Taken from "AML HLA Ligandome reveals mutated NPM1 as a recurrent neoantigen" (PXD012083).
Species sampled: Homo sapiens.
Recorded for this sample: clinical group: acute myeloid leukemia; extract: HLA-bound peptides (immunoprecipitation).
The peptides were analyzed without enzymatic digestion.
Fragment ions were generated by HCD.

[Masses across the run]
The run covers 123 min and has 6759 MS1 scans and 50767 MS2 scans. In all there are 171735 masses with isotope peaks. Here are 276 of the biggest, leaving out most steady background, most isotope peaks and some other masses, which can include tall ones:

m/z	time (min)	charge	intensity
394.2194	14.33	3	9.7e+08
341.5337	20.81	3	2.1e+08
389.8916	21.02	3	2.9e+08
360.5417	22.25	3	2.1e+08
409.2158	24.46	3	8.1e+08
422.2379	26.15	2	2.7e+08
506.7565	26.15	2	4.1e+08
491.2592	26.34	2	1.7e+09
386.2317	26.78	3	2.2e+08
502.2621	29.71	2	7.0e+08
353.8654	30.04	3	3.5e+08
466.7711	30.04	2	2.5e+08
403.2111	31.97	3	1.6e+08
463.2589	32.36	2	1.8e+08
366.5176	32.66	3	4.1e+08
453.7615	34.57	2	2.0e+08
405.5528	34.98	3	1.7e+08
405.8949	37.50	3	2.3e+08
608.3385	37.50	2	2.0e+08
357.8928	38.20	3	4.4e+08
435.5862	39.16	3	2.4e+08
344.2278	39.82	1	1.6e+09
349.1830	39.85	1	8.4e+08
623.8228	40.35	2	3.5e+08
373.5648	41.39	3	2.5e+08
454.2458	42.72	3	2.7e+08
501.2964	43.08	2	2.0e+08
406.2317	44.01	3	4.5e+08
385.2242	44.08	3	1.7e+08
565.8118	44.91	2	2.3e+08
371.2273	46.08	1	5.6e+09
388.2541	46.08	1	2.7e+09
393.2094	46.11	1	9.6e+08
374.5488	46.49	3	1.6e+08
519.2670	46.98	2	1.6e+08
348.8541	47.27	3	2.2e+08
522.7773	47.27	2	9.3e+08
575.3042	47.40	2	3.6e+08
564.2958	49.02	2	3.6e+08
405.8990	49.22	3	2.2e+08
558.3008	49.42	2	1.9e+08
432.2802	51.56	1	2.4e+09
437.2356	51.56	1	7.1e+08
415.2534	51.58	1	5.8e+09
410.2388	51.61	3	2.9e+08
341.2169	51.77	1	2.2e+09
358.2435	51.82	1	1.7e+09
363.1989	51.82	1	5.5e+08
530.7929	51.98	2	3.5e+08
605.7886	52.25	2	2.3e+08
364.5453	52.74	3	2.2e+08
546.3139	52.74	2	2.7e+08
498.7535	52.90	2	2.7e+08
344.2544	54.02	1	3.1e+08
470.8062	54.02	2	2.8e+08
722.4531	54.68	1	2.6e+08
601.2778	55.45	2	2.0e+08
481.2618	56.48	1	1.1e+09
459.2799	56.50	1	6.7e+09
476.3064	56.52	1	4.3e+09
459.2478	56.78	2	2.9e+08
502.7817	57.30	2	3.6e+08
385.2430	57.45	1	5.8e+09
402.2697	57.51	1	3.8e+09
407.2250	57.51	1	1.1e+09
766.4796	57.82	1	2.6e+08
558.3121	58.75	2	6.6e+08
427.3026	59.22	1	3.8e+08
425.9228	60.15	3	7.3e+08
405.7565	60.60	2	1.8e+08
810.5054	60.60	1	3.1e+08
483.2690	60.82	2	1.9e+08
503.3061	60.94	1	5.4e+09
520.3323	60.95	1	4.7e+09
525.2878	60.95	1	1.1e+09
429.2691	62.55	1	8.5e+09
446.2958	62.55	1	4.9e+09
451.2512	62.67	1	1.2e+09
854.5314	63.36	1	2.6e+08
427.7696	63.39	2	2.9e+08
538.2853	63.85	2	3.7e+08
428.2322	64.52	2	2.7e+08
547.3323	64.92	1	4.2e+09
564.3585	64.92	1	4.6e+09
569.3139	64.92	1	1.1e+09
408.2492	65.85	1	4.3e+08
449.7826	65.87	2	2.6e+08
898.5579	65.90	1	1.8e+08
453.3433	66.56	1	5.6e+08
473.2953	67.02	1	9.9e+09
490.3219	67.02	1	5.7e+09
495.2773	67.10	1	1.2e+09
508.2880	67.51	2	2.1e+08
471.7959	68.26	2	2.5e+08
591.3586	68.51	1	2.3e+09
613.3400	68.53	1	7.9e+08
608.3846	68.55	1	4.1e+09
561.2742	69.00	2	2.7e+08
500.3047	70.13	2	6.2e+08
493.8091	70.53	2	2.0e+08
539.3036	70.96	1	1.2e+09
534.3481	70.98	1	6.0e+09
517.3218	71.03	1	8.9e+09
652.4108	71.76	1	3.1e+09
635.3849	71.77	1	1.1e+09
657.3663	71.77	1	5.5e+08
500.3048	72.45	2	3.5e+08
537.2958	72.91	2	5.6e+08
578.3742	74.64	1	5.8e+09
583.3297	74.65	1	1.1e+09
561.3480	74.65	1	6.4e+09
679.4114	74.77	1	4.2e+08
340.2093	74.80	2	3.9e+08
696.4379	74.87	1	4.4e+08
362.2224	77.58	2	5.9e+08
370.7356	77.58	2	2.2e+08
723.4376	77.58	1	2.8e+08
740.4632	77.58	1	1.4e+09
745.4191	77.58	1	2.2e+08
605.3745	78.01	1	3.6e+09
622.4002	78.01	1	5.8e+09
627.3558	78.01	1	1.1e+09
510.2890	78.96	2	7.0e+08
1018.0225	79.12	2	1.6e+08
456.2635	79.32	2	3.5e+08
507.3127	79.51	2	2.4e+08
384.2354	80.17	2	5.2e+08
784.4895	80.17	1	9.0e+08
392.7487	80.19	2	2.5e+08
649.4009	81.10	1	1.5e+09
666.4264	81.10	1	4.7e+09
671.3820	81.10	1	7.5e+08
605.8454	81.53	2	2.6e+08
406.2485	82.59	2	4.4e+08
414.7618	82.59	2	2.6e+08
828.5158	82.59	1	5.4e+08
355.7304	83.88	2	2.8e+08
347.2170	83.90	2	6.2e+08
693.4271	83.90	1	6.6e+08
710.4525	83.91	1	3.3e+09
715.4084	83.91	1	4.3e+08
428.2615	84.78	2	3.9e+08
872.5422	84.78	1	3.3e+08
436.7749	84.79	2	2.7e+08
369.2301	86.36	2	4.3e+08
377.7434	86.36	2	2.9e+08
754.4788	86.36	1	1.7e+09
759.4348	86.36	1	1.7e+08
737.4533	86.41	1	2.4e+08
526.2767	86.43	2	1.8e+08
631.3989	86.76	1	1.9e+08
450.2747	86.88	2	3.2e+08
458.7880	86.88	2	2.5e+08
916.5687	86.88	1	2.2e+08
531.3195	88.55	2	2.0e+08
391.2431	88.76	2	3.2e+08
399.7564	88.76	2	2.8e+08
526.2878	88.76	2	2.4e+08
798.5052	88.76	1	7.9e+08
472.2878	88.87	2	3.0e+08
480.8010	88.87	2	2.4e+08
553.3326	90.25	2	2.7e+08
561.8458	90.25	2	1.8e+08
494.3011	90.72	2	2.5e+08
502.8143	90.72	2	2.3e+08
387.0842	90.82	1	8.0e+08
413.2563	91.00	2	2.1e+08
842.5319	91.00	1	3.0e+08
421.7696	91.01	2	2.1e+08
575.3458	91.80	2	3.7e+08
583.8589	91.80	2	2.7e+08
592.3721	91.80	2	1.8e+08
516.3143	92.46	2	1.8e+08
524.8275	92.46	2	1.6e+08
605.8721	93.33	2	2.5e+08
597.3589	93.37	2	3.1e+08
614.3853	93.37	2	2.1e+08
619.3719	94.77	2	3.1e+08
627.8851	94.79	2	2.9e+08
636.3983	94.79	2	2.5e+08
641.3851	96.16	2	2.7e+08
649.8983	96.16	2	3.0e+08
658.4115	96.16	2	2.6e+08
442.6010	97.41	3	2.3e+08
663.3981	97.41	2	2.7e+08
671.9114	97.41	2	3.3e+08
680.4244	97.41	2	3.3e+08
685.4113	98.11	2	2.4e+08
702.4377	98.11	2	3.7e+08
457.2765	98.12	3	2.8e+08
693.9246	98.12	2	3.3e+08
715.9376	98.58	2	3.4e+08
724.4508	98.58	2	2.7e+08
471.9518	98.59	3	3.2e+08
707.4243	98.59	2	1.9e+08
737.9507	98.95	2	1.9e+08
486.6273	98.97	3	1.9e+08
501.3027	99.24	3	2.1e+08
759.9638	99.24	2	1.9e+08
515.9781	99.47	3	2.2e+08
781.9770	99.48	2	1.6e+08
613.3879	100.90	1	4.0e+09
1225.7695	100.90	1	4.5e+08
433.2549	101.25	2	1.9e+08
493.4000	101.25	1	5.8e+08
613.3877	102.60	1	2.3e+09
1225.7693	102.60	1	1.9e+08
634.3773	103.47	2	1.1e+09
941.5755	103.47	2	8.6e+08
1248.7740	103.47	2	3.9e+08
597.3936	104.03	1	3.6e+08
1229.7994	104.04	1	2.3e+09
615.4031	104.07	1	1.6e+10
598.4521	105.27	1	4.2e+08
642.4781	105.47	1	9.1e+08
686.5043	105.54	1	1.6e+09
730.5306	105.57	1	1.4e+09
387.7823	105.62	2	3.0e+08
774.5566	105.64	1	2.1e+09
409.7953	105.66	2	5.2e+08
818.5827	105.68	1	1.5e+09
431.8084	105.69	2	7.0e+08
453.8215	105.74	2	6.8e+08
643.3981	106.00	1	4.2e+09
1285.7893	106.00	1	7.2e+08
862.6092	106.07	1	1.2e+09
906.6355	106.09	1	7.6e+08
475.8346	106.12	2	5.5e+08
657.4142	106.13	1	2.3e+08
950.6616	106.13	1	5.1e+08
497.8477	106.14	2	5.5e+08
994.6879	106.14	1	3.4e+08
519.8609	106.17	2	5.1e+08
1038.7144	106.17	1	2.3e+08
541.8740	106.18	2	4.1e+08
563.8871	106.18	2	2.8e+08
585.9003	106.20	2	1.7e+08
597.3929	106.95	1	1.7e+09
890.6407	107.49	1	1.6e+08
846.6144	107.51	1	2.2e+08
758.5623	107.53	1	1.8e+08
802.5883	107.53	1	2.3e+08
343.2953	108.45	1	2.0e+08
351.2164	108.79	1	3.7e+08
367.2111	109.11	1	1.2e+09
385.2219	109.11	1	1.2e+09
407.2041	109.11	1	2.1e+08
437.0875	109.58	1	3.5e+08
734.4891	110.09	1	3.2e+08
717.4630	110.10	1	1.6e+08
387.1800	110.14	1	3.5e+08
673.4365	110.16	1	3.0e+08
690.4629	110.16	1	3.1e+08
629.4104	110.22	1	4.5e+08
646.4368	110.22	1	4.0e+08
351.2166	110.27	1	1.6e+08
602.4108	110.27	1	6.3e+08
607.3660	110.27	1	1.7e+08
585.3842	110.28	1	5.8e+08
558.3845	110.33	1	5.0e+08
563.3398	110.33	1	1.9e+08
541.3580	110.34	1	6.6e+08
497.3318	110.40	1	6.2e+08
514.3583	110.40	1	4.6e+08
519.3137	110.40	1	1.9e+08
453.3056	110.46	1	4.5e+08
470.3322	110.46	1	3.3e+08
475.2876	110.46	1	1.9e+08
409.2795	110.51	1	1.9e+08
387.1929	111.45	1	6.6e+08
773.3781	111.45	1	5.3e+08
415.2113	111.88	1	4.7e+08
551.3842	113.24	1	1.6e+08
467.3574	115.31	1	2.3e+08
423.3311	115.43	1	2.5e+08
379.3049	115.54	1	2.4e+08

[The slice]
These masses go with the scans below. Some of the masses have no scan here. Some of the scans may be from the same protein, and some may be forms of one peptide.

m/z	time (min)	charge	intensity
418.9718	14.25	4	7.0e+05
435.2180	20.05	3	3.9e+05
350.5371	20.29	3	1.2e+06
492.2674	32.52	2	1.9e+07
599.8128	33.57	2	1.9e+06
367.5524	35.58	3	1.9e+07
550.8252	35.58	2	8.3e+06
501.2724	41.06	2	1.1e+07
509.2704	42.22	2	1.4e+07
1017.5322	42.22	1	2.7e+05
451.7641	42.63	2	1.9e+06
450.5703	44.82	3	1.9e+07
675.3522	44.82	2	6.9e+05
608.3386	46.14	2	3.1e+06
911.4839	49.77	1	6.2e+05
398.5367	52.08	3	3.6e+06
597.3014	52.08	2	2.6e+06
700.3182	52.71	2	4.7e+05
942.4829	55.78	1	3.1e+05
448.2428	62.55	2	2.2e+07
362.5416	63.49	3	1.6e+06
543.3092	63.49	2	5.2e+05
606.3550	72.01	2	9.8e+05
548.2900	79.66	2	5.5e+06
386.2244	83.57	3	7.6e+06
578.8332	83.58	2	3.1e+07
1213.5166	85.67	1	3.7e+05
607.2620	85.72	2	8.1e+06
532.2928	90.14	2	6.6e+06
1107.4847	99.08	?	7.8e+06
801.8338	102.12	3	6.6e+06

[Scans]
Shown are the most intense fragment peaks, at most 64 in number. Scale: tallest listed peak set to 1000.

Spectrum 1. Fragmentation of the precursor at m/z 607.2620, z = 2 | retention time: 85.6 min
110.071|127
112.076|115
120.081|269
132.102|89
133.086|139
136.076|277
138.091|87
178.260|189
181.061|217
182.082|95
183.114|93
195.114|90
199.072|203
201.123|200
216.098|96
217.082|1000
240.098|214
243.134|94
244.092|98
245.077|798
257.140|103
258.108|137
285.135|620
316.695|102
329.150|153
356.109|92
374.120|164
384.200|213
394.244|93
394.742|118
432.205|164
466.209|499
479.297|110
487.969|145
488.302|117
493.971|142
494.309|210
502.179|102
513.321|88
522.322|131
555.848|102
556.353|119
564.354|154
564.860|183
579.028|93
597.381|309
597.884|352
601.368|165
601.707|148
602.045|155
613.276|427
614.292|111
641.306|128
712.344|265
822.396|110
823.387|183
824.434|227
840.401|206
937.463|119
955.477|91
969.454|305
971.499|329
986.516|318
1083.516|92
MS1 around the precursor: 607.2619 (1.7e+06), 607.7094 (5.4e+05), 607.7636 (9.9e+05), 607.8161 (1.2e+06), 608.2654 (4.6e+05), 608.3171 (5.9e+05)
Peak labels:
m/z 182.082: y1
m/z 329.150: y2
m/z 466.209: y3
m/z 613.276: y4
m/z 712.344: y5
m/z 840.401: y6
m/z 969.454: y7
m/z 245.077: b2
m/z 374.120: b3
m/z 502.179: b4
m/z 823.387: y6-17
m/z 356.109: b3-18
m/z 217.082: a2
m/z 432.205: internal-FHF
m/z 110.071: H immonium
m/z 120.081: F immonium
m/z 136.076: Y immonium
Candidates, best first:
1. DEEQVFHFY, 0.99
Source protein: DNA polymerase alpha catalytic subunit (POLA1, P09884)

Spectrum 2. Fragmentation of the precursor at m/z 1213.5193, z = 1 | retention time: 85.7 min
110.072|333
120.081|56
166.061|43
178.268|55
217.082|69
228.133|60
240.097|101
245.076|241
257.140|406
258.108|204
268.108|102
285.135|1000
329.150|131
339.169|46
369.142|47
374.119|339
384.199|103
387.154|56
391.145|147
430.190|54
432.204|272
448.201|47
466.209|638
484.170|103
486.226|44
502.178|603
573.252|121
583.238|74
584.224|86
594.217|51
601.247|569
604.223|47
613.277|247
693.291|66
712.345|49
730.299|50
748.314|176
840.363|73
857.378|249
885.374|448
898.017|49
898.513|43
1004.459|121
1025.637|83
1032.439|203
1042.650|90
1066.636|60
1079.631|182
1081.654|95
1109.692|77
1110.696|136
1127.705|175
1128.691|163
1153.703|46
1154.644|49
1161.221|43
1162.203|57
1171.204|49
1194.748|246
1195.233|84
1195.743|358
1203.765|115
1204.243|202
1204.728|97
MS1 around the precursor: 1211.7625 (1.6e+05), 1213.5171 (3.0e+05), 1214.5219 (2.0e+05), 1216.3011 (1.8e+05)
Same neutral mass as scan 1, at another charge and at about the same time. The peaks in common include scan 1's b2, b3, b4, y2, y3, y4 and y5.
Peak labels:
m/z 329.150: y2
m/z 466.209: y3
m/z 613.277: y4
m/z 712.345: y5
m/z 245.076: b2
m/z 374.119: b3
m/z 502.178: b4
m/z 601.247: b5
m/z 748.314: b6
m/z 885.374: b7
m/z 1032.439: b8
m/z 448.201: y3-18
m/z 484.170: b4-18
m/z 583.238: b5-18
m/z 584.224: b5-17
m/z 730.299: b6-18
m/z 217.082: a2
m/z 573.252: a5
m/z 857.378: a7
m/z 228.133: internal-QV
m/z 240.097: internal-EQ-18
m/z 257.140: internal-FH-28
m/z 258.108: internal-EQ
m/z 285.135: internal-FH
m/z 369.142: internal-EEQ-18
m/z 387.154: internal-EEQ
m/z 432.204: internal-FHF
m/z 110.072: H immonium
m/z 120.081: F immonium
Candidates, best first:
1. DEEQVFHFY, 0.99
Source protein: DNA polymerase alpha catalytic subunit (POLA1, P09884)

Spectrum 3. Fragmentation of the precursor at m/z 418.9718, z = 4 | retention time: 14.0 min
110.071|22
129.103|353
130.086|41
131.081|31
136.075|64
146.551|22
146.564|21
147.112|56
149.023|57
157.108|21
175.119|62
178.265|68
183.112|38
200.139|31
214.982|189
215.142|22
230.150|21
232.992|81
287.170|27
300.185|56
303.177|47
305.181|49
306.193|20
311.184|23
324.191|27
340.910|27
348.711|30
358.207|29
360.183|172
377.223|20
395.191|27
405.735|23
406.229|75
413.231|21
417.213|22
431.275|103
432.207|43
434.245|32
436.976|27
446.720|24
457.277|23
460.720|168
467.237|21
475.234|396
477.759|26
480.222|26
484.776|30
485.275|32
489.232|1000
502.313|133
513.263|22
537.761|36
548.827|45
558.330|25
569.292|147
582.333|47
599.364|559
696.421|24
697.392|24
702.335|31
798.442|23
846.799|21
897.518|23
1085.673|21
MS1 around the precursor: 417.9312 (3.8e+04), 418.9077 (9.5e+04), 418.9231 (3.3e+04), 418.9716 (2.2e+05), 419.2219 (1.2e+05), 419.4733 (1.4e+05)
Peak labels:
m/z 175.119: y1
m/z 303.177: y2
m/z 431.275: y3
m/z 502.313: y4
m/z 599.364: y5
m/z 300.185: y5^2
m/z 696.421: y6
m/z 348.711: y6^2
m/z 377.223: y7^2
m/z 405.735: y8^2
m/z 434.245: y9^2
m/z 477.759: y10^2
m/z 157.108: b2^2
m/z 360.183: b6^2
m/z 432.207: b8^2
m/z 460.720: b9^2
m/z 489.232: b10^2
m/z 537.761: b11^2
m/z 485.275: y4-17
m/z 582.333: y5-17
m/z 702.335: b6-17
m/z 395.191: b7-17^2
m/z 480.222: b10-18^2
m/z 200.139: internal-AK
Candidates, best first:
1. RRGFSDSGGGPPAKQR, 0.99
Source protein: Pinin (PNN, Q9H307)
Likely also present: GTKAVTKYTSAK [z=3] - y1 147.112, b3 287.170, y3 305.181, b4 358.207, y4 406.229, b5 457.277, b6 558.330, y5 569.292, y6 697.392, y7 798.442

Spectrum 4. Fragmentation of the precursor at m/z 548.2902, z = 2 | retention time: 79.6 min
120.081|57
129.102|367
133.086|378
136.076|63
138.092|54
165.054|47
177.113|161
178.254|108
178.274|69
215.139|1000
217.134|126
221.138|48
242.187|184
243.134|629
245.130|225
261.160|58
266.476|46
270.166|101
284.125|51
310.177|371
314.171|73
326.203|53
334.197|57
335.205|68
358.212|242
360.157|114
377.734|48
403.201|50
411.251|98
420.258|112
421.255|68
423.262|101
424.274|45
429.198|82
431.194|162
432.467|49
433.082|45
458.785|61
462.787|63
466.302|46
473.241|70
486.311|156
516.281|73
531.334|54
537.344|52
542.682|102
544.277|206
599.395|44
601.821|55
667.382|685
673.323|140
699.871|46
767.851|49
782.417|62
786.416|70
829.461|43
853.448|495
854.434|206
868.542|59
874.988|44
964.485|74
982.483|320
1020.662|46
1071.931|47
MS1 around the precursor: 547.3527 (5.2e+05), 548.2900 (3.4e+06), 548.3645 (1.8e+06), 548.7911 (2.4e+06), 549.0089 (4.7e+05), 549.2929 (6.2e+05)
Peak labels:
m/z 310.177: y2
m/z 423.262: y3
m/z 667.382: y5
m/z 334.197: y5^2
m/z 782.417: y6
m/z 853.448: y7
m/z 982.483: y8
m/z 243.134: b2
m/z 314.171: b3
m/z 429.198: b4
m/z 673.323: b6
m/z 786.416: b7
m/z 964.485: y8-18
m/z 215.139: a2
m/z 217.134: internal-PF-28
m/z 242.187: internal-LK
m/z 245.130: internal-PF
m/z 261.160: internal-FL
m/z 284.125: internal-ADP
m/z 358.212: internal-PFL
m/z 360.157: internal-DPF
m/z 431.194: internal-ADPF
m/z 473.241: internal-DPFL
m/z 486.311: internal-PFLK
m/z 120.081: F immonium
m/z 136.076: Y immonium
Candidates, best first:
1. LEADPFLKY, 0.99
Source protein: Cyclin-A1 (CCNA1, P78396)

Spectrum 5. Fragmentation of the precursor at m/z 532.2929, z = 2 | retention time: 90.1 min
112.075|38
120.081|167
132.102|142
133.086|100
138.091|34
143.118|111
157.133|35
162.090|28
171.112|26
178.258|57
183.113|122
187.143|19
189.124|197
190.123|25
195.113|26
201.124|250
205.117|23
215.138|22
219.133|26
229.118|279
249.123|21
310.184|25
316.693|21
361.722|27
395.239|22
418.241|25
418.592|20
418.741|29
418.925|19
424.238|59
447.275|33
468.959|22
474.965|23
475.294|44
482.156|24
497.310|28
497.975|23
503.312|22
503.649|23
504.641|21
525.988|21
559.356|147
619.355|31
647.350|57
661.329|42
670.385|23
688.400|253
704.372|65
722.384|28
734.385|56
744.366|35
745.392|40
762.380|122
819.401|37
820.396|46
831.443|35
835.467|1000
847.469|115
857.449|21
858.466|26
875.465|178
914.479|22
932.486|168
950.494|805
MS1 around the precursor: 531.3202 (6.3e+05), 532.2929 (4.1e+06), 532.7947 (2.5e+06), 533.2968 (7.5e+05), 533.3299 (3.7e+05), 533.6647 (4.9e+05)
Peak labels:
m/z 132.102: y1
m/z 189.124: y2
m/z 559.356: y5
m/z 688.400: y6
m/z 835.467: y7
m/z 418.241: y7^2
m/z 950.494: y8
m/z 229.118: b2
m/z 661.329: b5
m/z 762.380: b6
m/z 875.465: b7
m/z 932.486: b8
m/z 171.112: y2-18
m/z 670.385: y6-18
m/z 744.366: b6-18
m/z 857.449: b7-18
m/z 914.479: b8-18
m/z 201.124: a2
m/z 734.385: a6
m/z 847.469: a7
m/z 187.143: internal-TL-28
m/z 215.138: internal-TL
m/z 120.081: F immonium
Candidates, best first:
1. LDFERTLGL, 0.99
Source protein: Dual specificity protein phosphatase 7 (DUSP7, Q16829) (or a close relative)

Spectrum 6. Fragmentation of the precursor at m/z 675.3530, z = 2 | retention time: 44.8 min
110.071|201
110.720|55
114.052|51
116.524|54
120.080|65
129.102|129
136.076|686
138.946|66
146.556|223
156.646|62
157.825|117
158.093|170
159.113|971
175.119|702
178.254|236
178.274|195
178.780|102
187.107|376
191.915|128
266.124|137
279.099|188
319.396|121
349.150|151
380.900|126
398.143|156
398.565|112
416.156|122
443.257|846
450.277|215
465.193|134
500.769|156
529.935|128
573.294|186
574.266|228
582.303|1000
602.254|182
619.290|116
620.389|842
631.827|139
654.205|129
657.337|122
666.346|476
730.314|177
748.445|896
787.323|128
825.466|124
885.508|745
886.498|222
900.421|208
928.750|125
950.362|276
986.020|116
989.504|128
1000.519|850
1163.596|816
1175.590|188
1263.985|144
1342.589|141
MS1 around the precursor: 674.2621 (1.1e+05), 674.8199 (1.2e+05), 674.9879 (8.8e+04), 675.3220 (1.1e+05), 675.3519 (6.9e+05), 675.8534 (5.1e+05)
Peak labels:
m/z 175.119: y1
m/z 450.277: y3
m/z 620.389: y5
m/z 748.445: y6
m/z 885.508: y7
m/z 443.257: y7^2
m/z 1000.519: y8
m/z 500.769: y8^2
m/z 1163.596: y9
m/z 582.303: y9^2
m/z 631.827: y10^2
m/z 187.107: b2
m/z 465.193: b4
m/z 602.254: b5
m/z 730.314: b6
m/z 787.323: b7
m/z 900.421: b8
m/z 1175.590: b10
m/z 158.093: y1-17
m/z 573.294: y9-18^2
m/z 159.113: a2
m/z 666.346: prec-18^2
m/z 266.124: internal-HQ
m/z 279.099: internal-YD
m/z 416.156: internal-YDH
m/z 110.071: H immonium
m/z 120.080: F immonium
m/z 136.076: Y immonium
Candidates, best first:
1. SVYDHQGIFKR, 0.99
Source protein: Dehydrodolichyl diphosphate synthase complex subunit NUS1 (NUS1, Q96E22)

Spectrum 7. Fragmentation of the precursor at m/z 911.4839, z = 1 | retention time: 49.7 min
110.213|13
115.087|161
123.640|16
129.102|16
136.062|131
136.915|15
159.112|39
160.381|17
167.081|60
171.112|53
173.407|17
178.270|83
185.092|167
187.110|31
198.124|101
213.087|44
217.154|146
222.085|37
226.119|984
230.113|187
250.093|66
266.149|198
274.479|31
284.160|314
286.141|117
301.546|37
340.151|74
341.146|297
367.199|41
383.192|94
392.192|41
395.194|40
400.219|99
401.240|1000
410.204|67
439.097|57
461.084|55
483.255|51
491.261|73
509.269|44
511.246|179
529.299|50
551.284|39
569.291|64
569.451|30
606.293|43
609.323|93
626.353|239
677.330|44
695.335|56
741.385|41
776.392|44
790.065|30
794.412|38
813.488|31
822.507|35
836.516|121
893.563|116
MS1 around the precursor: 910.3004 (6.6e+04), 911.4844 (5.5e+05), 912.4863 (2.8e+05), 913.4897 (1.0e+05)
Peak labels:
m/z 217.154: y2
m/z 401.240: y4
m/z 529.299: y5
m/z 626.353: y6
m/z 741.385: y7
m/z 171.112: b2
m/z 286.141: b3
m/z 383.192: b4
m/z 511.246: b5
m/z 695.335: b7
m/z 794.412: b8
m/z 609.323: y6-17
m/z 677.330: b7-18
m/z 776.392: b8-18
m/z 483.255: a5
m/z 266.149: internal-PSV-18
m/z 284.160: internal-PSV
m/z 341.146: internal-DPQ
m/z 410.204: internal-PQPS
m/z 509.269: internal-PQPSV
Candidates, best first:
1. AVDPQPSVV, 0.99
Source protein: Perilipin-2 (PLIN2, Q99541)

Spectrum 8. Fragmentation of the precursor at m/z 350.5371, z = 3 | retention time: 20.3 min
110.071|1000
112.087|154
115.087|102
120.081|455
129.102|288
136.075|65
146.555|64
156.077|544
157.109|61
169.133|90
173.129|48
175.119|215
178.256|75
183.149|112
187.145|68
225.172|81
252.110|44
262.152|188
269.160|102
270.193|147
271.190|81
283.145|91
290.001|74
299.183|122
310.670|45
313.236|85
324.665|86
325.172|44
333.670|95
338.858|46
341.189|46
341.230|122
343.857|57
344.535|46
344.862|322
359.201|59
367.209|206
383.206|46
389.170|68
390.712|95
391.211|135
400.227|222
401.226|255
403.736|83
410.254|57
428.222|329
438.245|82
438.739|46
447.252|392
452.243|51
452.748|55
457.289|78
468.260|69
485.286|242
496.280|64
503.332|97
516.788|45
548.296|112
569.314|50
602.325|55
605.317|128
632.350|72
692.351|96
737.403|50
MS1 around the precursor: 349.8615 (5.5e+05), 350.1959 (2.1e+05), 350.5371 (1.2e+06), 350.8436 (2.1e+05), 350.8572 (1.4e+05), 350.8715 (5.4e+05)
Peak labels:
m/z 175.119: y1
m/z 262.152: y2
m/z 390.712: y7^2
m/z 447.252: y8^2
m/z 270.193: b2
m/z 341.230: b3
m/z 485.286: b5
m/z 632.350: b6
m/z 438.245: b8^2
m/z 157.109: y1-18
m/z 401.226: y3-17
m/z 548.296: y4-17
m/z 605.317: y5-17
m/z 692.351: y6-17
m/z 438.739: y8-17^2
m/z 410.254: b4-18
m/z 468.260: b5-17
m/z 313.236: a3
m/z 457.289: a5
m/z 344.535: prec-18^3
m/z 344.862: prec-17^3
m/z 391.211: internal-FRS
m/z 112.087: R-17 immonium
m/z 120.081: F immonium
Candidates, best first:
1. RLASGFRSR, 0.99
Source protein: Protein Smaug homolog 2 (SAMD4B, Q5PRF9)

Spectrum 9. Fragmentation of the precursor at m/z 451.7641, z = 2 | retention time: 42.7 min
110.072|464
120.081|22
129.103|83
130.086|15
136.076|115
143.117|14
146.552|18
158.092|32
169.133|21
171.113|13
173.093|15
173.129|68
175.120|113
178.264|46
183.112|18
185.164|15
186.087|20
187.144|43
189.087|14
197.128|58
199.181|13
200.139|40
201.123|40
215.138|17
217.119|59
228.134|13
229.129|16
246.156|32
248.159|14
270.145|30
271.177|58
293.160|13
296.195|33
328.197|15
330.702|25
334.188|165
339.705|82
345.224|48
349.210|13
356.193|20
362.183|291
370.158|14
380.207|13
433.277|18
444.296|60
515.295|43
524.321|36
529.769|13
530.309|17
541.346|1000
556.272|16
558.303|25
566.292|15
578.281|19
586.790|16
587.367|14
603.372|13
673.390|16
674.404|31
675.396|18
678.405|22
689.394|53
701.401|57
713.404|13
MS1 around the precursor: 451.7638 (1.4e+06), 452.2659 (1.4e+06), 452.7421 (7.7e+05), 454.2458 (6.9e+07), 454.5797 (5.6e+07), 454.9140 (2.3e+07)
Peak labels:
m/z 175.120: y1
m/z 246.156: y2
m/z 345.224: y3
m/z 444.296: y4
m/z 541.346: y5
m/z 271.177: y5^2
m/z 678.405: y6
m/z 339.705: y6^2
m/z 362.183: b3
m/z 558.303: b5
m/z 158.092: y1-17
m/z 229.129: y2-17
m/z 328.197: y3-17
m/z 524.321: y5-17
m/z 356.193: b7-17^2
m/z 197.128: a2
m/z 334.188: a3
m/z 530.309: a5
m/z 143.117: internal-VA-28
m/z 171.113: internal-VA
m/z 296.195: internal-PVV
m/z 110.072: H immonium
Candidates, best first:
1. [Gln->pyro-Glu]-QIHPVVAR, 0.99
Source protein: DNA polymerase alpha catalytic subunit (POLA1, P09884)

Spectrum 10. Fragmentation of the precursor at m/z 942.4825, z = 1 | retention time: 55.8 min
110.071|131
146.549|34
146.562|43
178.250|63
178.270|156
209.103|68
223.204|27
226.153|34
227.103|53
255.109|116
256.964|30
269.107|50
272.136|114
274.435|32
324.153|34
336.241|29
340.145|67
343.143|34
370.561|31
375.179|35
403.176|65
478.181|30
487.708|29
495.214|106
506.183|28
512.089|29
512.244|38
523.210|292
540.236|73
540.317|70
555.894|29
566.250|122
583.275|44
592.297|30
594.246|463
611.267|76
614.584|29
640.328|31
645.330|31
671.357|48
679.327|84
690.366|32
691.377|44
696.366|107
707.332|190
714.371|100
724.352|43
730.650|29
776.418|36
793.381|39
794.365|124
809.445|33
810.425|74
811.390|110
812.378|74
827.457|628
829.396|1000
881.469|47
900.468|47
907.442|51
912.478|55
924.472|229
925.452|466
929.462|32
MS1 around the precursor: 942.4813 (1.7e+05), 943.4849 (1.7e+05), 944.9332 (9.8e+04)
Peak labels:
m/z 540.317: y5
m/z 671.357: y6
m/z 827.457: y7
m/z 272.136: b2
m/z 403.176: b3
m/z 540.236: b4
m/z 611.267: b5
m/z 724.352: b6
m/z 811.390: b7
m/z 809.445: y7-18
m/z 810.425: y7-17
m/z 523.210: b4-17
m/z 594.246: b5-17
m/z 707.332: b6-17
m/z 793.381: b7-18
m/z 794.365: b7-17
m/z 375.179: a3
m/z 512.244: a4
m/z 583.275: a5
m/z 696.366: a6
m/z 924.472: prec-18
m/z 925.452: prec-17
m/z 209.103: internal-HA
m/z 269.107: internal-MH
m/z 340.145: internal-MHA
m/z 110.071: H immonium
Candidates, best first:
1. DRMHALSL, 0.99
Source protein: Nuclear pore complex protein Nup155 (NUP155, O75694)

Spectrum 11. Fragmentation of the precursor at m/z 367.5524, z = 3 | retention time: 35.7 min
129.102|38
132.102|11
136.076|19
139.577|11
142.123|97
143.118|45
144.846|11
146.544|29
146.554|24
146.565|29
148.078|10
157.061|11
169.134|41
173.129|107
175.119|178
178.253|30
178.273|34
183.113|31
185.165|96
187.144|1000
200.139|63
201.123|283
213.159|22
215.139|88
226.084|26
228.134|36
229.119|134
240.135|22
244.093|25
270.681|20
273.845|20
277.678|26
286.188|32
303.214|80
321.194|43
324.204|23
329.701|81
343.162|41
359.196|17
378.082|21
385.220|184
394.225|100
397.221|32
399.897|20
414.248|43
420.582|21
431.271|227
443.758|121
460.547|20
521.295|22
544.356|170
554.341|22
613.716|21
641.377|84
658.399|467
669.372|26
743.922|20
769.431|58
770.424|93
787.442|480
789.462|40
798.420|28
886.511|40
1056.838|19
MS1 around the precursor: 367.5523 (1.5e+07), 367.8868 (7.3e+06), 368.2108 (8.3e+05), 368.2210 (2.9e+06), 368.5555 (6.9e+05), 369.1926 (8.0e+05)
Peak labels:
m/z 175.119: y1
m/z 303.214: y2
m/z 431.271: y3
m/z 544.356: y4
m/z 658.399: y5
m/z 329.701: y5^2
m/z 787.442: y6
m/z 394.225: y6^2
m/z 886.511: y7
m/z 443.758: y7^2
m/z 215.139: b2
m/z 286.188: y2-17
m/z 414.248: y3-17
m/z 641.377: y5-17
m/z 321.194: y5-17^2
m/z 769.431: y6-18
m/z 770.424: y6-17
m/z 385.220: y6-18^2
m/z 187.144: a2
m/z 185.165: internal-IV-28
m/z 200.139: internal-NI-28
m/z 201.123: internal-VE-28
m/z 213.159: internal-IV
m/z 226.084: internal-EN-18
m/z 228.134: internal-NI
m/z 229.119: internal-VE
m/z 244.093: internal-EN
m/z 343.162: internal-VEN
Candidates, best first:
1. TIVENIQKR, 0.99
Source protein: DNA polymerase alpha catalytic subunit (POLA1, P09884)

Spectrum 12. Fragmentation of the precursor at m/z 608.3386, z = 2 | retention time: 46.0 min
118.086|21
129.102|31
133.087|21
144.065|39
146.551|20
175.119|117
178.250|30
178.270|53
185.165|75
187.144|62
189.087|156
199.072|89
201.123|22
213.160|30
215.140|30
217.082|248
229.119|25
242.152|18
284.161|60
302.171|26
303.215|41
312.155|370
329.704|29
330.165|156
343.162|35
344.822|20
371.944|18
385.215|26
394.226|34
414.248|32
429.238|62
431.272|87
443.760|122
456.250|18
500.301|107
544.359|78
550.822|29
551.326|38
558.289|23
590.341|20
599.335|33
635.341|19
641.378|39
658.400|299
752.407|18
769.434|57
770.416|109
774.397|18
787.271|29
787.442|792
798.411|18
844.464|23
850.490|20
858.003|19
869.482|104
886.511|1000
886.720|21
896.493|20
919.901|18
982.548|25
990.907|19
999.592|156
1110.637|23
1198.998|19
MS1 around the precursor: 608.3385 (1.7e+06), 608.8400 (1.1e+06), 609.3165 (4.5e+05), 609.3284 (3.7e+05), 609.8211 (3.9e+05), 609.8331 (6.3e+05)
Against scan 11, this peptide measures about 115.03 Da heavier. Shared peaks include that scan's y3, y4, y5, y5^2, y6, y6^2, y7 and y7^2. Moved by the same mass: scan 11's b2 to 330.165 (b3 here).
Peak labels:
m/z 175.119: y1
m/z 303.215: y2
m/z 431.272: y3
m/z 544.359: y4
m/z 658.400: y5
m/z 329.704: y5^2
m/z 787.442: y6
m/z 394.226: y6^2
m/z 886.511: y7
m/z 443.760: y7^2
m/z 999.592: y8
m/z 500.301: y8^2
m/z 550.822: y9^2
m/z 217.082: b2
m/z 330.165: b3
m/z 429.238: b4
m/z 414.248: y3-17
m/z 641.378: y5-17
m/z 769.434: y6-18
m/z 770.416: y6-17
m/z 385.215: y6-18^2
m/z 869.482: y7-17
m/z 199.072: b2-18
m/z 312.155: b3-18
m/z 189.087: a2
m/z 302.171: a3
m/z 599.335: prec-18^2
m/z 185.165: internal-IV-28
m/z 187.144: internal-TI-28
m/z 201.123: internal-VE-28
m/z 213.160: internal-IV
m/z 215.140: internal-TI
m/z 229.119: internal-VE
m/z 242.152: internal-IQ
m/z 343.162: internal-VEN
m/z 551.326: y9^2 13C
Candidates, best first:
1. DTIVENIQKR, 0.99
Source protein: DNA polymerase alpha catalytic subunit (POLA1, P09884)

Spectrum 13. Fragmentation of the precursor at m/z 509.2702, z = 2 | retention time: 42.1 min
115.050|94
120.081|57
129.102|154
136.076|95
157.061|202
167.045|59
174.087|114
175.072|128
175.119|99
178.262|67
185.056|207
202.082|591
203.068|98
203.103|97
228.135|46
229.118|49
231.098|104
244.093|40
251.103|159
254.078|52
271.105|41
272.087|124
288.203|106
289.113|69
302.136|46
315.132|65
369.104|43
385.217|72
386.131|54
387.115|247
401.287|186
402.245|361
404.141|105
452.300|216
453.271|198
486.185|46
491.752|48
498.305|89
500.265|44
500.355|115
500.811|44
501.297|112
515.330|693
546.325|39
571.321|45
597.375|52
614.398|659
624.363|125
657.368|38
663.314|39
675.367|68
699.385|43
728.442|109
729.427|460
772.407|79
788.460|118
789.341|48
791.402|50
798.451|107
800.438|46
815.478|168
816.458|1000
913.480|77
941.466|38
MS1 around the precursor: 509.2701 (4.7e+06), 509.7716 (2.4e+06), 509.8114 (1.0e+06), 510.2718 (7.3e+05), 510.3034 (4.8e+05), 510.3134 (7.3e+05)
Peak labels:
m/z 402.245: y3
m/z 515.330: y4
m/z 614.398: y5
m/z 729.427: y6
m/z 816.458: y7
m/z 202.082: b2
m/z 289.113: b3
m/z 404.141: b4
m/z 228.135: y2-18
m/z 229.118: y2-17
m/z 385.217: y3-17
m/z 498.305: y4-17
m/z 597.375: y5-17
m/z 798.451: y7-18
m/z 913.480: y8-17
m/z 185.056: b2-17
m/z 271.105: b3-18
m/z 272.087: b3-17
m/z 386.131: b4-18
m/z 387.115: b4-17
m/z 486.185: b5-17
m/z 174.087: a2
m/z 500.265: prec-18^2
m/z 175.072: internal-SD-28
m/z 203.068: internal-SD
m/z 302.136: internal-SDV
Candidates, best first:
1. SNSDVIRQV, 0.99
Source protein: Ubiquitin carboxyl-terminal hydrolase isozyme L5 (UCHL5, Q9Y5K5)

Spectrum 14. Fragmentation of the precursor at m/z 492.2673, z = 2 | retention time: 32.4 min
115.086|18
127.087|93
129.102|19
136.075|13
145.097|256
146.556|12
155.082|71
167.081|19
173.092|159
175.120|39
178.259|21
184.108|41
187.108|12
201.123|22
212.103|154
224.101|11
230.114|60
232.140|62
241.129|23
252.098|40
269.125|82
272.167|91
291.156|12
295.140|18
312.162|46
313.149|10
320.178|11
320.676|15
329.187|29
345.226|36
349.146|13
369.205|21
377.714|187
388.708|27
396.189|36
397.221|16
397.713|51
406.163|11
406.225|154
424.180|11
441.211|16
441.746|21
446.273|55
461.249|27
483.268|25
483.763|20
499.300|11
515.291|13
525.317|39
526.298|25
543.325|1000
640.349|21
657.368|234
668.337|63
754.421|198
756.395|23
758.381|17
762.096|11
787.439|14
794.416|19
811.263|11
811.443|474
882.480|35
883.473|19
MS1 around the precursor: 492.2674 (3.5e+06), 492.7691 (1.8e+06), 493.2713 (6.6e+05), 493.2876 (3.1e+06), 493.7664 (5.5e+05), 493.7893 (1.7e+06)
Peak labels:
m/z 175.120: y1
m/z 232.140: y2
m/z 345.226: y3
m/z 446.273: y4
m/z 543.325: y5
m/z 272.167: y5^2
m/z 657.368: y6
m/z 329.187: y6^2
m/z 754.421: y7
m/z 377.714: y7^2
m/z 811.443: y8
m/z 406.225: y8^2
m/z 882.480: y9
m/z 441.746: y9^2
m/z 173.092: b2
m/z 230.114: b3
m/z 441.211: b5
m/z 525.317: y5-18
m/z 526.298: y5-17
m/z 320.676: y6-17^2
m/z 369.205: y7-17^2
m/z 794.416: y8-17
m/z 397.221: y8-18^2
m/z 397.713: y8-17^2
m/z 155.082: b2-18
m/z 212.103: b3-18
m/z 424.180: b5-17
m/z 145.097: a2
m/z 483.268: prec-18^2
m/z 269.125: internal-GPN
m/z 295.140: internal-NPT-18
m/z 313.149: internal-NPT
Candidates, best first:
1. TAGPNPTLGR, 0.99
Source protein: Homeobox protein TGIF1 (TGIF1, Q15583)

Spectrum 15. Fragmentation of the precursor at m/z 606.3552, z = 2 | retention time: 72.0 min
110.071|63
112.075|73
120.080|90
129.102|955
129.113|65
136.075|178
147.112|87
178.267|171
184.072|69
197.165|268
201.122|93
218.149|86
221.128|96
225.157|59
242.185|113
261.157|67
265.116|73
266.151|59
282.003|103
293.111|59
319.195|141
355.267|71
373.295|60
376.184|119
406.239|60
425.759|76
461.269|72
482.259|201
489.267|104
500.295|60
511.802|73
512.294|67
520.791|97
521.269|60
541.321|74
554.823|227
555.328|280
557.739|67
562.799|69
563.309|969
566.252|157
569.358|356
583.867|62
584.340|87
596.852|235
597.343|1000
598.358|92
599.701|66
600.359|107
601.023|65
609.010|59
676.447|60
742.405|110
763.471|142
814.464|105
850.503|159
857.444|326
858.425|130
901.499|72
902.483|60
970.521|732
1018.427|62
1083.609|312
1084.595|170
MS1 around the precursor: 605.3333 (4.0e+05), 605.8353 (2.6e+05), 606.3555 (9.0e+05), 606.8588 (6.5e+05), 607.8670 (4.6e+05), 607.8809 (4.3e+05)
Peak labels:
m/z 147.112: y1
m/z 218.149: y2
m/z 319.195: y3
m/z 482.259: y4
m/z 742.405: y6
m/z 857.444: y7
m/z 970.521: y8
m/z 1083.609: y9
m/z 242.185: b2
m/z 355.267: b3
m/z 129.102: y1-18
m/z 201.122: y2-17
m/z 225.157: b2-17
m/z 489.267: b8-17^2
m/z 597.343: prec-18^2
m/z 376.184: internal-IDF
m/z 120.080: F immonium
m/z 136.075: Y immonium
Candidates, best first:
1. KIIDFIYTAK, 0.99
Source protein: Kelch-like protein 9 (KLHL9, Q9P2J3) (or a close relative)

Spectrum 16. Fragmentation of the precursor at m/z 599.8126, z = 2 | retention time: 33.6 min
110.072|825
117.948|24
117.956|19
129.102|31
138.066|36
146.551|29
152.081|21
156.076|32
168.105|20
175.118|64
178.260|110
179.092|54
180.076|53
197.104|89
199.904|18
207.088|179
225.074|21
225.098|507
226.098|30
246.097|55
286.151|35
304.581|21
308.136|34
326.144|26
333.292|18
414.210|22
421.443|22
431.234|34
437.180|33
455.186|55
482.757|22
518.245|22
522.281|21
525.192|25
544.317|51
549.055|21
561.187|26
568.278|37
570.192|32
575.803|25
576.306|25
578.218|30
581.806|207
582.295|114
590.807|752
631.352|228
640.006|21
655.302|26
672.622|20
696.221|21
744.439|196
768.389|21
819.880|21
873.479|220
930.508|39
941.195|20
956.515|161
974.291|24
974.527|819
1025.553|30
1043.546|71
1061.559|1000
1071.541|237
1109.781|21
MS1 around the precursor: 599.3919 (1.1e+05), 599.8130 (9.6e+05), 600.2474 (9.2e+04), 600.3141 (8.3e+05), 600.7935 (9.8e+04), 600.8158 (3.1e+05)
Peak labels:
m/z 175.118: y1
m/z 431.234: y3
m/z 544.317: y4
m/z 631.352: y5
m/z 744.439: y6
m/z 873.479: y7
m/z 974.527: y8
m/z 1061.559: y9
m/z 225.098: b2
m/z 326.144: b3
m/z 455.186: b4
m/z 568.278: b5
m/z 655.302: b6
m/z 768.389: b7
m/z 286.151: y2-17
m/z 414.210: y3-17
m/z 956.515: y8-18
m/z 1043.546: y9-18
m/z 522.281: y9-18^2
m/z 207.088: b2-18
m/z 308.136: b3-18
m/z 437.180: b4-18
m/z 197.104: a2
m/z 590.807: prec-18^2
m/z 110.072: H immonium
Candidates, best first:
1. HSTEISLQQR, 0.99
Source protein: Nuclear pore complex protein Nup155 (NUP155, O75694)

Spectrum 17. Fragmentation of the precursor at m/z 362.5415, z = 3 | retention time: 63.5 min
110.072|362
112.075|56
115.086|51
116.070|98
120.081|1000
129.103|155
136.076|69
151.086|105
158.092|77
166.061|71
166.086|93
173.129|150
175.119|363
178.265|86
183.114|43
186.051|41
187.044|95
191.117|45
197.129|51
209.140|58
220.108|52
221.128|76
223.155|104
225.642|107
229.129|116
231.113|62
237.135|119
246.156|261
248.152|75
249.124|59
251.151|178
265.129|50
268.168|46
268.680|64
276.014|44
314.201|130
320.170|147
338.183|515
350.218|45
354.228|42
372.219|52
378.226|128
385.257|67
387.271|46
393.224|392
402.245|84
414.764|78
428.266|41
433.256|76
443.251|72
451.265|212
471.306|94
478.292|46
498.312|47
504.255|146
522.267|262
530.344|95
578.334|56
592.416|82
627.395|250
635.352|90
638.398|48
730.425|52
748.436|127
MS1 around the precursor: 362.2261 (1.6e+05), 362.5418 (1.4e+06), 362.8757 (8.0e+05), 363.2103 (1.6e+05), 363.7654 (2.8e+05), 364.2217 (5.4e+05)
Peak labels:
m/z 175.119: y1
m/z 246.156: y2
m/z 393.224: y3
m/z 522.267: y4
m/z 635.352: y5
m/z 748.436: y6
m/z 443.251: y7^2
m/z 338.183: b3
m/z 451.265: b4
m/z 158.092: y1-17
m/z 229.129: y2-17
m/z 504.255: y4-18
m/z 730.425: y6-18
m/z 183.114: b2-18
m/z 320.170: b3-18
m/z 433.256: b4-18
m/z 173.129: a2
m/z 209.140: internal-VH-28
m/z 223.155: internal-HL-28
m/z 237.135: internal-VH
m/z 251.151: internal-HL
m/z 350.218: internal-VHL
m/z 110.072: H immonium
m/z 120.081: F immonium
Candidates, best first:
1. TVHLIEFAR, 0.99
Source protein: Perilipin-2 (PLIN2, Q99541)

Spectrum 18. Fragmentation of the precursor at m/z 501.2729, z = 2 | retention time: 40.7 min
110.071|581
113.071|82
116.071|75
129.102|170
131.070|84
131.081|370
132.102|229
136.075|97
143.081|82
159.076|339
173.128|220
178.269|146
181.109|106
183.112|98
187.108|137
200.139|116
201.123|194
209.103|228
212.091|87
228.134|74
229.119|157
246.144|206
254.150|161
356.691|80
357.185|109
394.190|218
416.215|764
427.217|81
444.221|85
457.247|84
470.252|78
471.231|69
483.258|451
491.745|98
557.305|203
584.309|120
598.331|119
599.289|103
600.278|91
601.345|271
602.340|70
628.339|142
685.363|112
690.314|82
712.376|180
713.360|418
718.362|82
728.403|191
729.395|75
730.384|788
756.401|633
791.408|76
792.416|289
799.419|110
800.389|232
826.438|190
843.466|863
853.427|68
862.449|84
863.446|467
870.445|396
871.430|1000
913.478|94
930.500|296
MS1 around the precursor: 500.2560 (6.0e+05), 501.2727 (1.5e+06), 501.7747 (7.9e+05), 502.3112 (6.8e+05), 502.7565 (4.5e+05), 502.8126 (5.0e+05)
Peak labels:
m/z 132.102: y1
m/z 246.144: y2
m/z 601.345: y5
m/z 730.384: y6
m/z 843.466: y7
m/z 930.500: y8
m/z 159.076: b2
m/z 557.305: b5
m/z 628.339: b6
m/z 756.401: b7
m/z 870.445: b8
m/z 228.134: y2-18
m/z 229.119: y2-17
m/z 712.376: y6-18
m/z 713.360: y6-17
m/z 356.691: y6-18^2
m/z 357.185: y6-17^2
m/z 826.438: y7-17
m/z 913.478: y8-17
m/z 254.150: b3-18
m/z 131.081: a2
m/z 728.403: a7
m/z 173.128: internal-SL-28
m/z 183.112: internal-SL-18
m/z 201.123: internal-SL
Candidates, best first:
1. ASLERAQNL, 0.99
Source protein: SUMO-activating enzyme subunit 1 (SAE1, Q9UBE0)

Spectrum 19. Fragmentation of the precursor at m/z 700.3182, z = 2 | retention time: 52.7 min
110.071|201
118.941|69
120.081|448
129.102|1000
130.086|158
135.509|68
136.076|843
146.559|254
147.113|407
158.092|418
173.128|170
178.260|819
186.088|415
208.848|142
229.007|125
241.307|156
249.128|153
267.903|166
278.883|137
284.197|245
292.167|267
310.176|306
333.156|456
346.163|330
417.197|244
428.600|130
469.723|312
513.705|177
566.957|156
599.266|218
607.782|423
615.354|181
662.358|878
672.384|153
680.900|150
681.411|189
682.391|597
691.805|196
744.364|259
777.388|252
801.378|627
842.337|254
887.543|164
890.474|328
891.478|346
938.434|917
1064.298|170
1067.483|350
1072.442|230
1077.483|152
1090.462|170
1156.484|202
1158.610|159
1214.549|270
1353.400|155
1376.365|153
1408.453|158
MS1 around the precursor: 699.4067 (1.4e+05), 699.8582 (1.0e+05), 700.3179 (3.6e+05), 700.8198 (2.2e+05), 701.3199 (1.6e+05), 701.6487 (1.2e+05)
Peak labels:
m/z 147.113: y1
m/z 310.176: y2
m/z 744.364: y6
m/z 801.378: y7
m/z 938.434: y8
m/z 469.723: y8^2
m/z 1067.483: y9
m/z 1214.549: y10
m/z 607.782: y10^2
m/z 186.088: b2
m/z 333.156: b3
m/z 599.266: b5
m/z 842.337: b8
m/z 1090.462: b10
m/z 129.102: y1-18
m/z 130.086: y1-17
m/z 292.167: y2-18
m/z 1072.442: b10-18
m/z 158.092: a2
m/z 691.805: prec-17^2
m/z 110.071: H immonium
m/z 120.081: F immonium
m/z 136.076: Y immonium
Candidates, best first:
1. NAFEHGGEFTYK, 0.99
Source protein: Dual specificity protein phosphatase 7 (DUSP7, Q16829)

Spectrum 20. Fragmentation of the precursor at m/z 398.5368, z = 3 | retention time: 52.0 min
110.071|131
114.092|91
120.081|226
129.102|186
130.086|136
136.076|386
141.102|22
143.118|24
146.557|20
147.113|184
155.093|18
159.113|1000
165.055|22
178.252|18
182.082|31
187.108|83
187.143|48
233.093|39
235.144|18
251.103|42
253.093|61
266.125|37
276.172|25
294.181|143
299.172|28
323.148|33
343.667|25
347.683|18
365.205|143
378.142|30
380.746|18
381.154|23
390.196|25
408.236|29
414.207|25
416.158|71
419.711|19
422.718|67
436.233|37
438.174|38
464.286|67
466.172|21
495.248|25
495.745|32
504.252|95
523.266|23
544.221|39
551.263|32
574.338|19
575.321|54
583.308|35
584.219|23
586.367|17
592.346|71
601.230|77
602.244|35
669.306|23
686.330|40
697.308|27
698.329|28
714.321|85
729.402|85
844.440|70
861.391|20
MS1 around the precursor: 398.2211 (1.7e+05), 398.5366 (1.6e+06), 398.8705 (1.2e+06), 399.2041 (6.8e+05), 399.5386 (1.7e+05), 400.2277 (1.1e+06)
Against scan 6, this peptide measures about 156.10 Da lighter. Recurring here: scan 6's b2. Moved by the same mass, divided by the ion's charge: that scan's y3 to 294.181 (y2 here), y5 to 464.286 (y4 here), y6 to 592.346 (y5 here), y7 to 729.402 (y6 here), y7^2 to 365.205 (y6^2 here).
Peak labels:
m/z 147.113: y1
m/z 294.181: y2
m/z 464.286: y4
m/z 592.346: y5
m/z 729.402: y6
m/z 365.205: y6^2
m/z 844.440: y7
m/z 422.718: y7^2
m/z 504.252: y8^2
m/z 187.108: b2
m/z 129.102: y1-18
m/z 130.086: y1-17
m/z 276.172: y2-18
m/z 575.321: y5-17
m/z 414.207: y7-17^2
m/z 495.248: y8-18^2
m/z 159.113: a2
m/z 253.093: internal-DH
m/z 266.125: internal-HQ
m/z 299.172: internal-QGI
m/z 323.148: internal-HQG
m/z 381.154: internal-DHQ
m/z 416.158: internal-YDH
m/z 436.233: internal-HQGI
m/z 438.174: internal-DHQG
m/z 110.071: H immonium
m/z 120.081: F immonium
m/z 136.076: Y immonium
m/z 495.745: y8-18^2 13C
Candidates, best first:
1. SVYDHQGIFK, 0.99
Source protein: Dehydrodolichyl diphosphate synthase complex subunit NUS1 (NUS1, Q96E22)

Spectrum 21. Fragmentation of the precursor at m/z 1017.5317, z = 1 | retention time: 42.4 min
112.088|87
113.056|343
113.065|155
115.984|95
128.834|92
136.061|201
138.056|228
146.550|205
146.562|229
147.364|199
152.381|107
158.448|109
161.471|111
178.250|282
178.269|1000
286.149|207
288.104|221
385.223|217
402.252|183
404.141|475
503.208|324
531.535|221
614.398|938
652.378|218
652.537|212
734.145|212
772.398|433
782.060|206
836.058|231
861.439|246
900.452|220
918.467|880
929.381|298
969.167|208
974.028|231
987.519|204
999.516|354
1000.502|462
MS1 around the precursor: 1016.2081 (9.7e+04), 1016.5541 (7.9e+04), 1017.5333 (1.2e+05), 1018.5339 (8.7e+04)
Peak labels:
m/z 614.398: y5
m/z 404.141: b4
m/z 503.208: b5
m/z 772.398: b7
m/z 900.452: b8
m/z 999.516: prec-18
m/z 1000.502: prec-17
m/z 112.088: R-17 immonium
Candidates, best first:
1. SNSDVIRQV, 0.98
Source protein: Ubiquitin carboxyl-terminal hydrolase isozyme L5 (UCHL5, Q9Y5K5)

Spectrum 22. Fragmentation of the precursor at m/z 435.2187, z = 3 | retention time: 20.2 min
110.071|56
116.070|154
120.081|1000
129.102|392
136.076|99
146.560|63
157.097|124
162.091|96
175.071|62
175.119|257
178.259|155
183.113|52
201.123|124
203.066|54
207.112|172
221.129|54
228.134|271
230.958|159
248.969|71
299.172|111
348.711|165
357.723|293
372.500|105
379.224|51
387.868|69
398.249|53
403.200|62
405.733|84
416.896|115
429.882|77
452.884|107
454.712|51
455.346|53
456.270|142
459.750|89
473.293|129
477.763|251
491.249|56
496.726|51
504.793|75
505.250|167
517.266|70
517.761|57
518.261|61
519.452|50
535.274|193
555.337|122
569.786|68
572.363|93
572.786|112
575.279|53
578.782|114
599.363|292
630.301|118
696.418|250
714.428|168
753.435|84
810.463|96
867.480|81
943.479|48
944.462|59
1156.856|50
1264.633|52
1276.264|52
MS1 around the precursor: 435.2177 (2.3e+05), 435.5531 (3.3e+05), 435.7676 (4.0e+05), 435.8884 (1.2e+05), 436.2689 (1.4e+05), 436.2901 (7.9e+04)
Compared with scan 3, this peptide measures about 369.22 Da lighter. Shared peaks include scan 3's y1, y5, y6, y6^2, y8^2 and y10^2.
Peak labels:
m/z 175.119: y1
m/z 599.363: y5
m/z 696.418: y6
m/z 348.711: y6^2
m/z 753.435: y7
m/z 810.463: y8
m/z 405.733: y8^2
m/z 867.480: y9
m/z 477.763: y10^2
m/z 535.274: y11^2
m/z 578.782: y12^2
m/z 569.786: y12-18^2
m/z 207.112: a2
m/z 120.081: F immonium
Candidates, best first:
1. FSDSGGGPPAKQR, 0.99
Source protein: Pinin (PNN, Q9H307)

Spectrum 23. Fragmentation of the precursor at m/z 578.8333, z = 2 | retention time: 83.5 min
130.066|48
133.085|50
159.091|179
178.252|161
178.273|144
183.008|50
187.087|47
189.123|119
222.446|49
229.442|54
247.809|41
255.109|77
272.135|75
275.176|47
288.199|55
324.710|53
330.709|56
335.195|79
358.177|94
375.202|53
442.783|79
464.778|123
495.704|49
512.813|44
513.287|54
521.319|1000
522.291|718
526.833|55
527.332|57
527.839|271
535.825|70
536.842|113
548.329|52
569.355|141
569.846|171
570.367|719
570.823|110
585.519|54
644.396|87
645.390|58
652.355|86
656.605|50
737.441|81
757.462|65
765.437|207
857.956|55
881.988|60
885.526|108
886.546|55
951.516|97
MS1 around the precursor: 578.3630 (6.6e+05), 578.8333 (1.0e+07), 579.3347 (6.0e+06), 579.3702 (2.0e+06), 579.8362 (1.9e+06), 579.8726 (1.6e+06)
Peak labels:
m/z 189.123: y2
m/z 375.202: y3
m/z 644.396: y5
m/z 757.462: y6
m/z 885.526: y7
m/z 521.319: y8^2
m/z 272.135: b2
m/z 513.287: b4
m/z 335.195: b5^2
m/z 512.813: y8-17^2
m/z 255.109: b2-17
m/z 652.355: b5-17
m/z 765.437: b6-17
m/z 951.516: b7-17
m/z 569.355: internal-IRLW
m/z 159.091: W immonium
Candidates, best first:
1. DRQIRLWGL, 0.99
Source protein: SUMO-activating enzyme subunit 1 (SAE1, Q9UBE0)

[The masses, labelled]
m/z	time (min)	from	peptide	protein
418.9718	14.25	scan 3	RRGFSDSGGGPPAKQR	PNN
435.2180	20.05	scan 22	FSDSGGGPPAKQR	PNN
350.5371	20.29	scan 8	RLASGFRSR	SAMD4B
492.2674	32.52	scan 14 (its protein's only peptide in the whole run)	TAGPNPTLGR	TGIF1 (rests on one peptide)
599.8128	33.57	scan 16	HSTEISLQQR	NUP155
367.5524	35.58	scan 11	TIVENIQKR	POLA1
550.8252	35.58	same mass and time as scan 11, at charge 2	TIVENIQKR	POLA1
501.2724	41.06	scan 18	ASLERAQNL	SAE1
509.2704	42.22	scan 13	SNSDVIRQV	UCHL5
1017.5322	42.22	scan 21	SNSDVIRQV	UCHL5
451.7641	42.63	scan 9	[Gln->pyro-Glu]-QIHPVVAR	POLA1
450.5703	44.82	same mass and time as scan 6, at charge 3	SVYDHQGIFKR	NUS1
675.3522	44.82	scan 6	SVYDHQGIFKR	NUS1
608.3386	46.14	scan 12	DTIVENIQKR	POLA1
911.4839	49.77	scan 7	AVDPQPSVV	PLIN2
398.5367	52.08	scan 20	SVYDHQGIFK	NUS1
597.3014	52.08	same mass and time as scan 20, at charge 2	SVYDHQGIFK	NUS1
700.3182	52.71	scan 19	NAFEHGGEFTYK	DUSP7
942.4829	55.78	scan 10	DRMHALSL	NUP155
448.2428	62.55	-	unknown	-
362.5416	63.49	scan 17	TVHLIEFAR	PLIN2
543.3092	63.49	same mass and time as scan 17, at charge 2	TVHLIEFAR	PLIN2
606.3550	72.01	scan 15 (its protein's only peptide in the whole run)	KIIDFIYTAK	KLHL9 (or a close relative) (rests on one peptide)
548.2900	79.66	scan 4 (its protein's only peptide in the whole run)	LEADPFLKY	CCNA1 (rests on one peptide)
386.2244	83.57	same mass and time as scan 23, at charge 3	DRQIRLWGL	SAE1
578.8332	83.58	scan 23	DRQIRLWGL	SAE1
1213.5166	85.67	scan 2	DEEQVFHFY	POLA1
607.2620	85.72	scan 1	DEEQVFHFY	POLA1
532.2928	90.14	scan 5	LDFERTLGL	DUSP7 (or a close relative)
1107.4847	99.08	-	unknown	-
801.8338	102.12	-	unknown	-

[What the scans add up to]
- Scans 1, 2, 9, 11 and 12: 4 peptides of DNA polymerase alpha catalytic subunit (POLA1, P09884). These scans cover residues 336-344, 1106-1115 and 1215-1222 of its 1462 residues.
- Scans 3 and 22: 2 peptides of Pinin (PNN, Q9H307). These scans cover residues 62-77 of its 717 residues.
- Scans 5 and 19: 2 peptides of Dual specificity protein phosphatase 7 (DUSP7, Q16829). These scans cover residues 283-294 and 379-387 of its 419 residues. 1 of the peptides could also come from a close relative.
- Scans 6 and 20: 2 peptides of Dehydrodolichyl diphosphate synthase complex subunit NUS1 (NUS1, Q96E22). These scans cover residues 133-143 of its 293 residues.
- Scans 7 and 17: 2 peptides of Perilipin-2 (PLIN2, Q99541). These scans cover residues 5-13 and 256-264 of its 437 residues.
- Scans 10 and 16: 2 peptides of Nuclear pore complex protein Nup155 (NUP155, O75694). These scans cover residues 1105-1114 and 1239-1246 of its 1391 residues.
- Scans 18 and 23: 2 peptides of SUMO-activating enzyme subunit 1 (SAE1, Q9UBE0). These scans cover residues 20-28 and 94-102 of its 346 residues.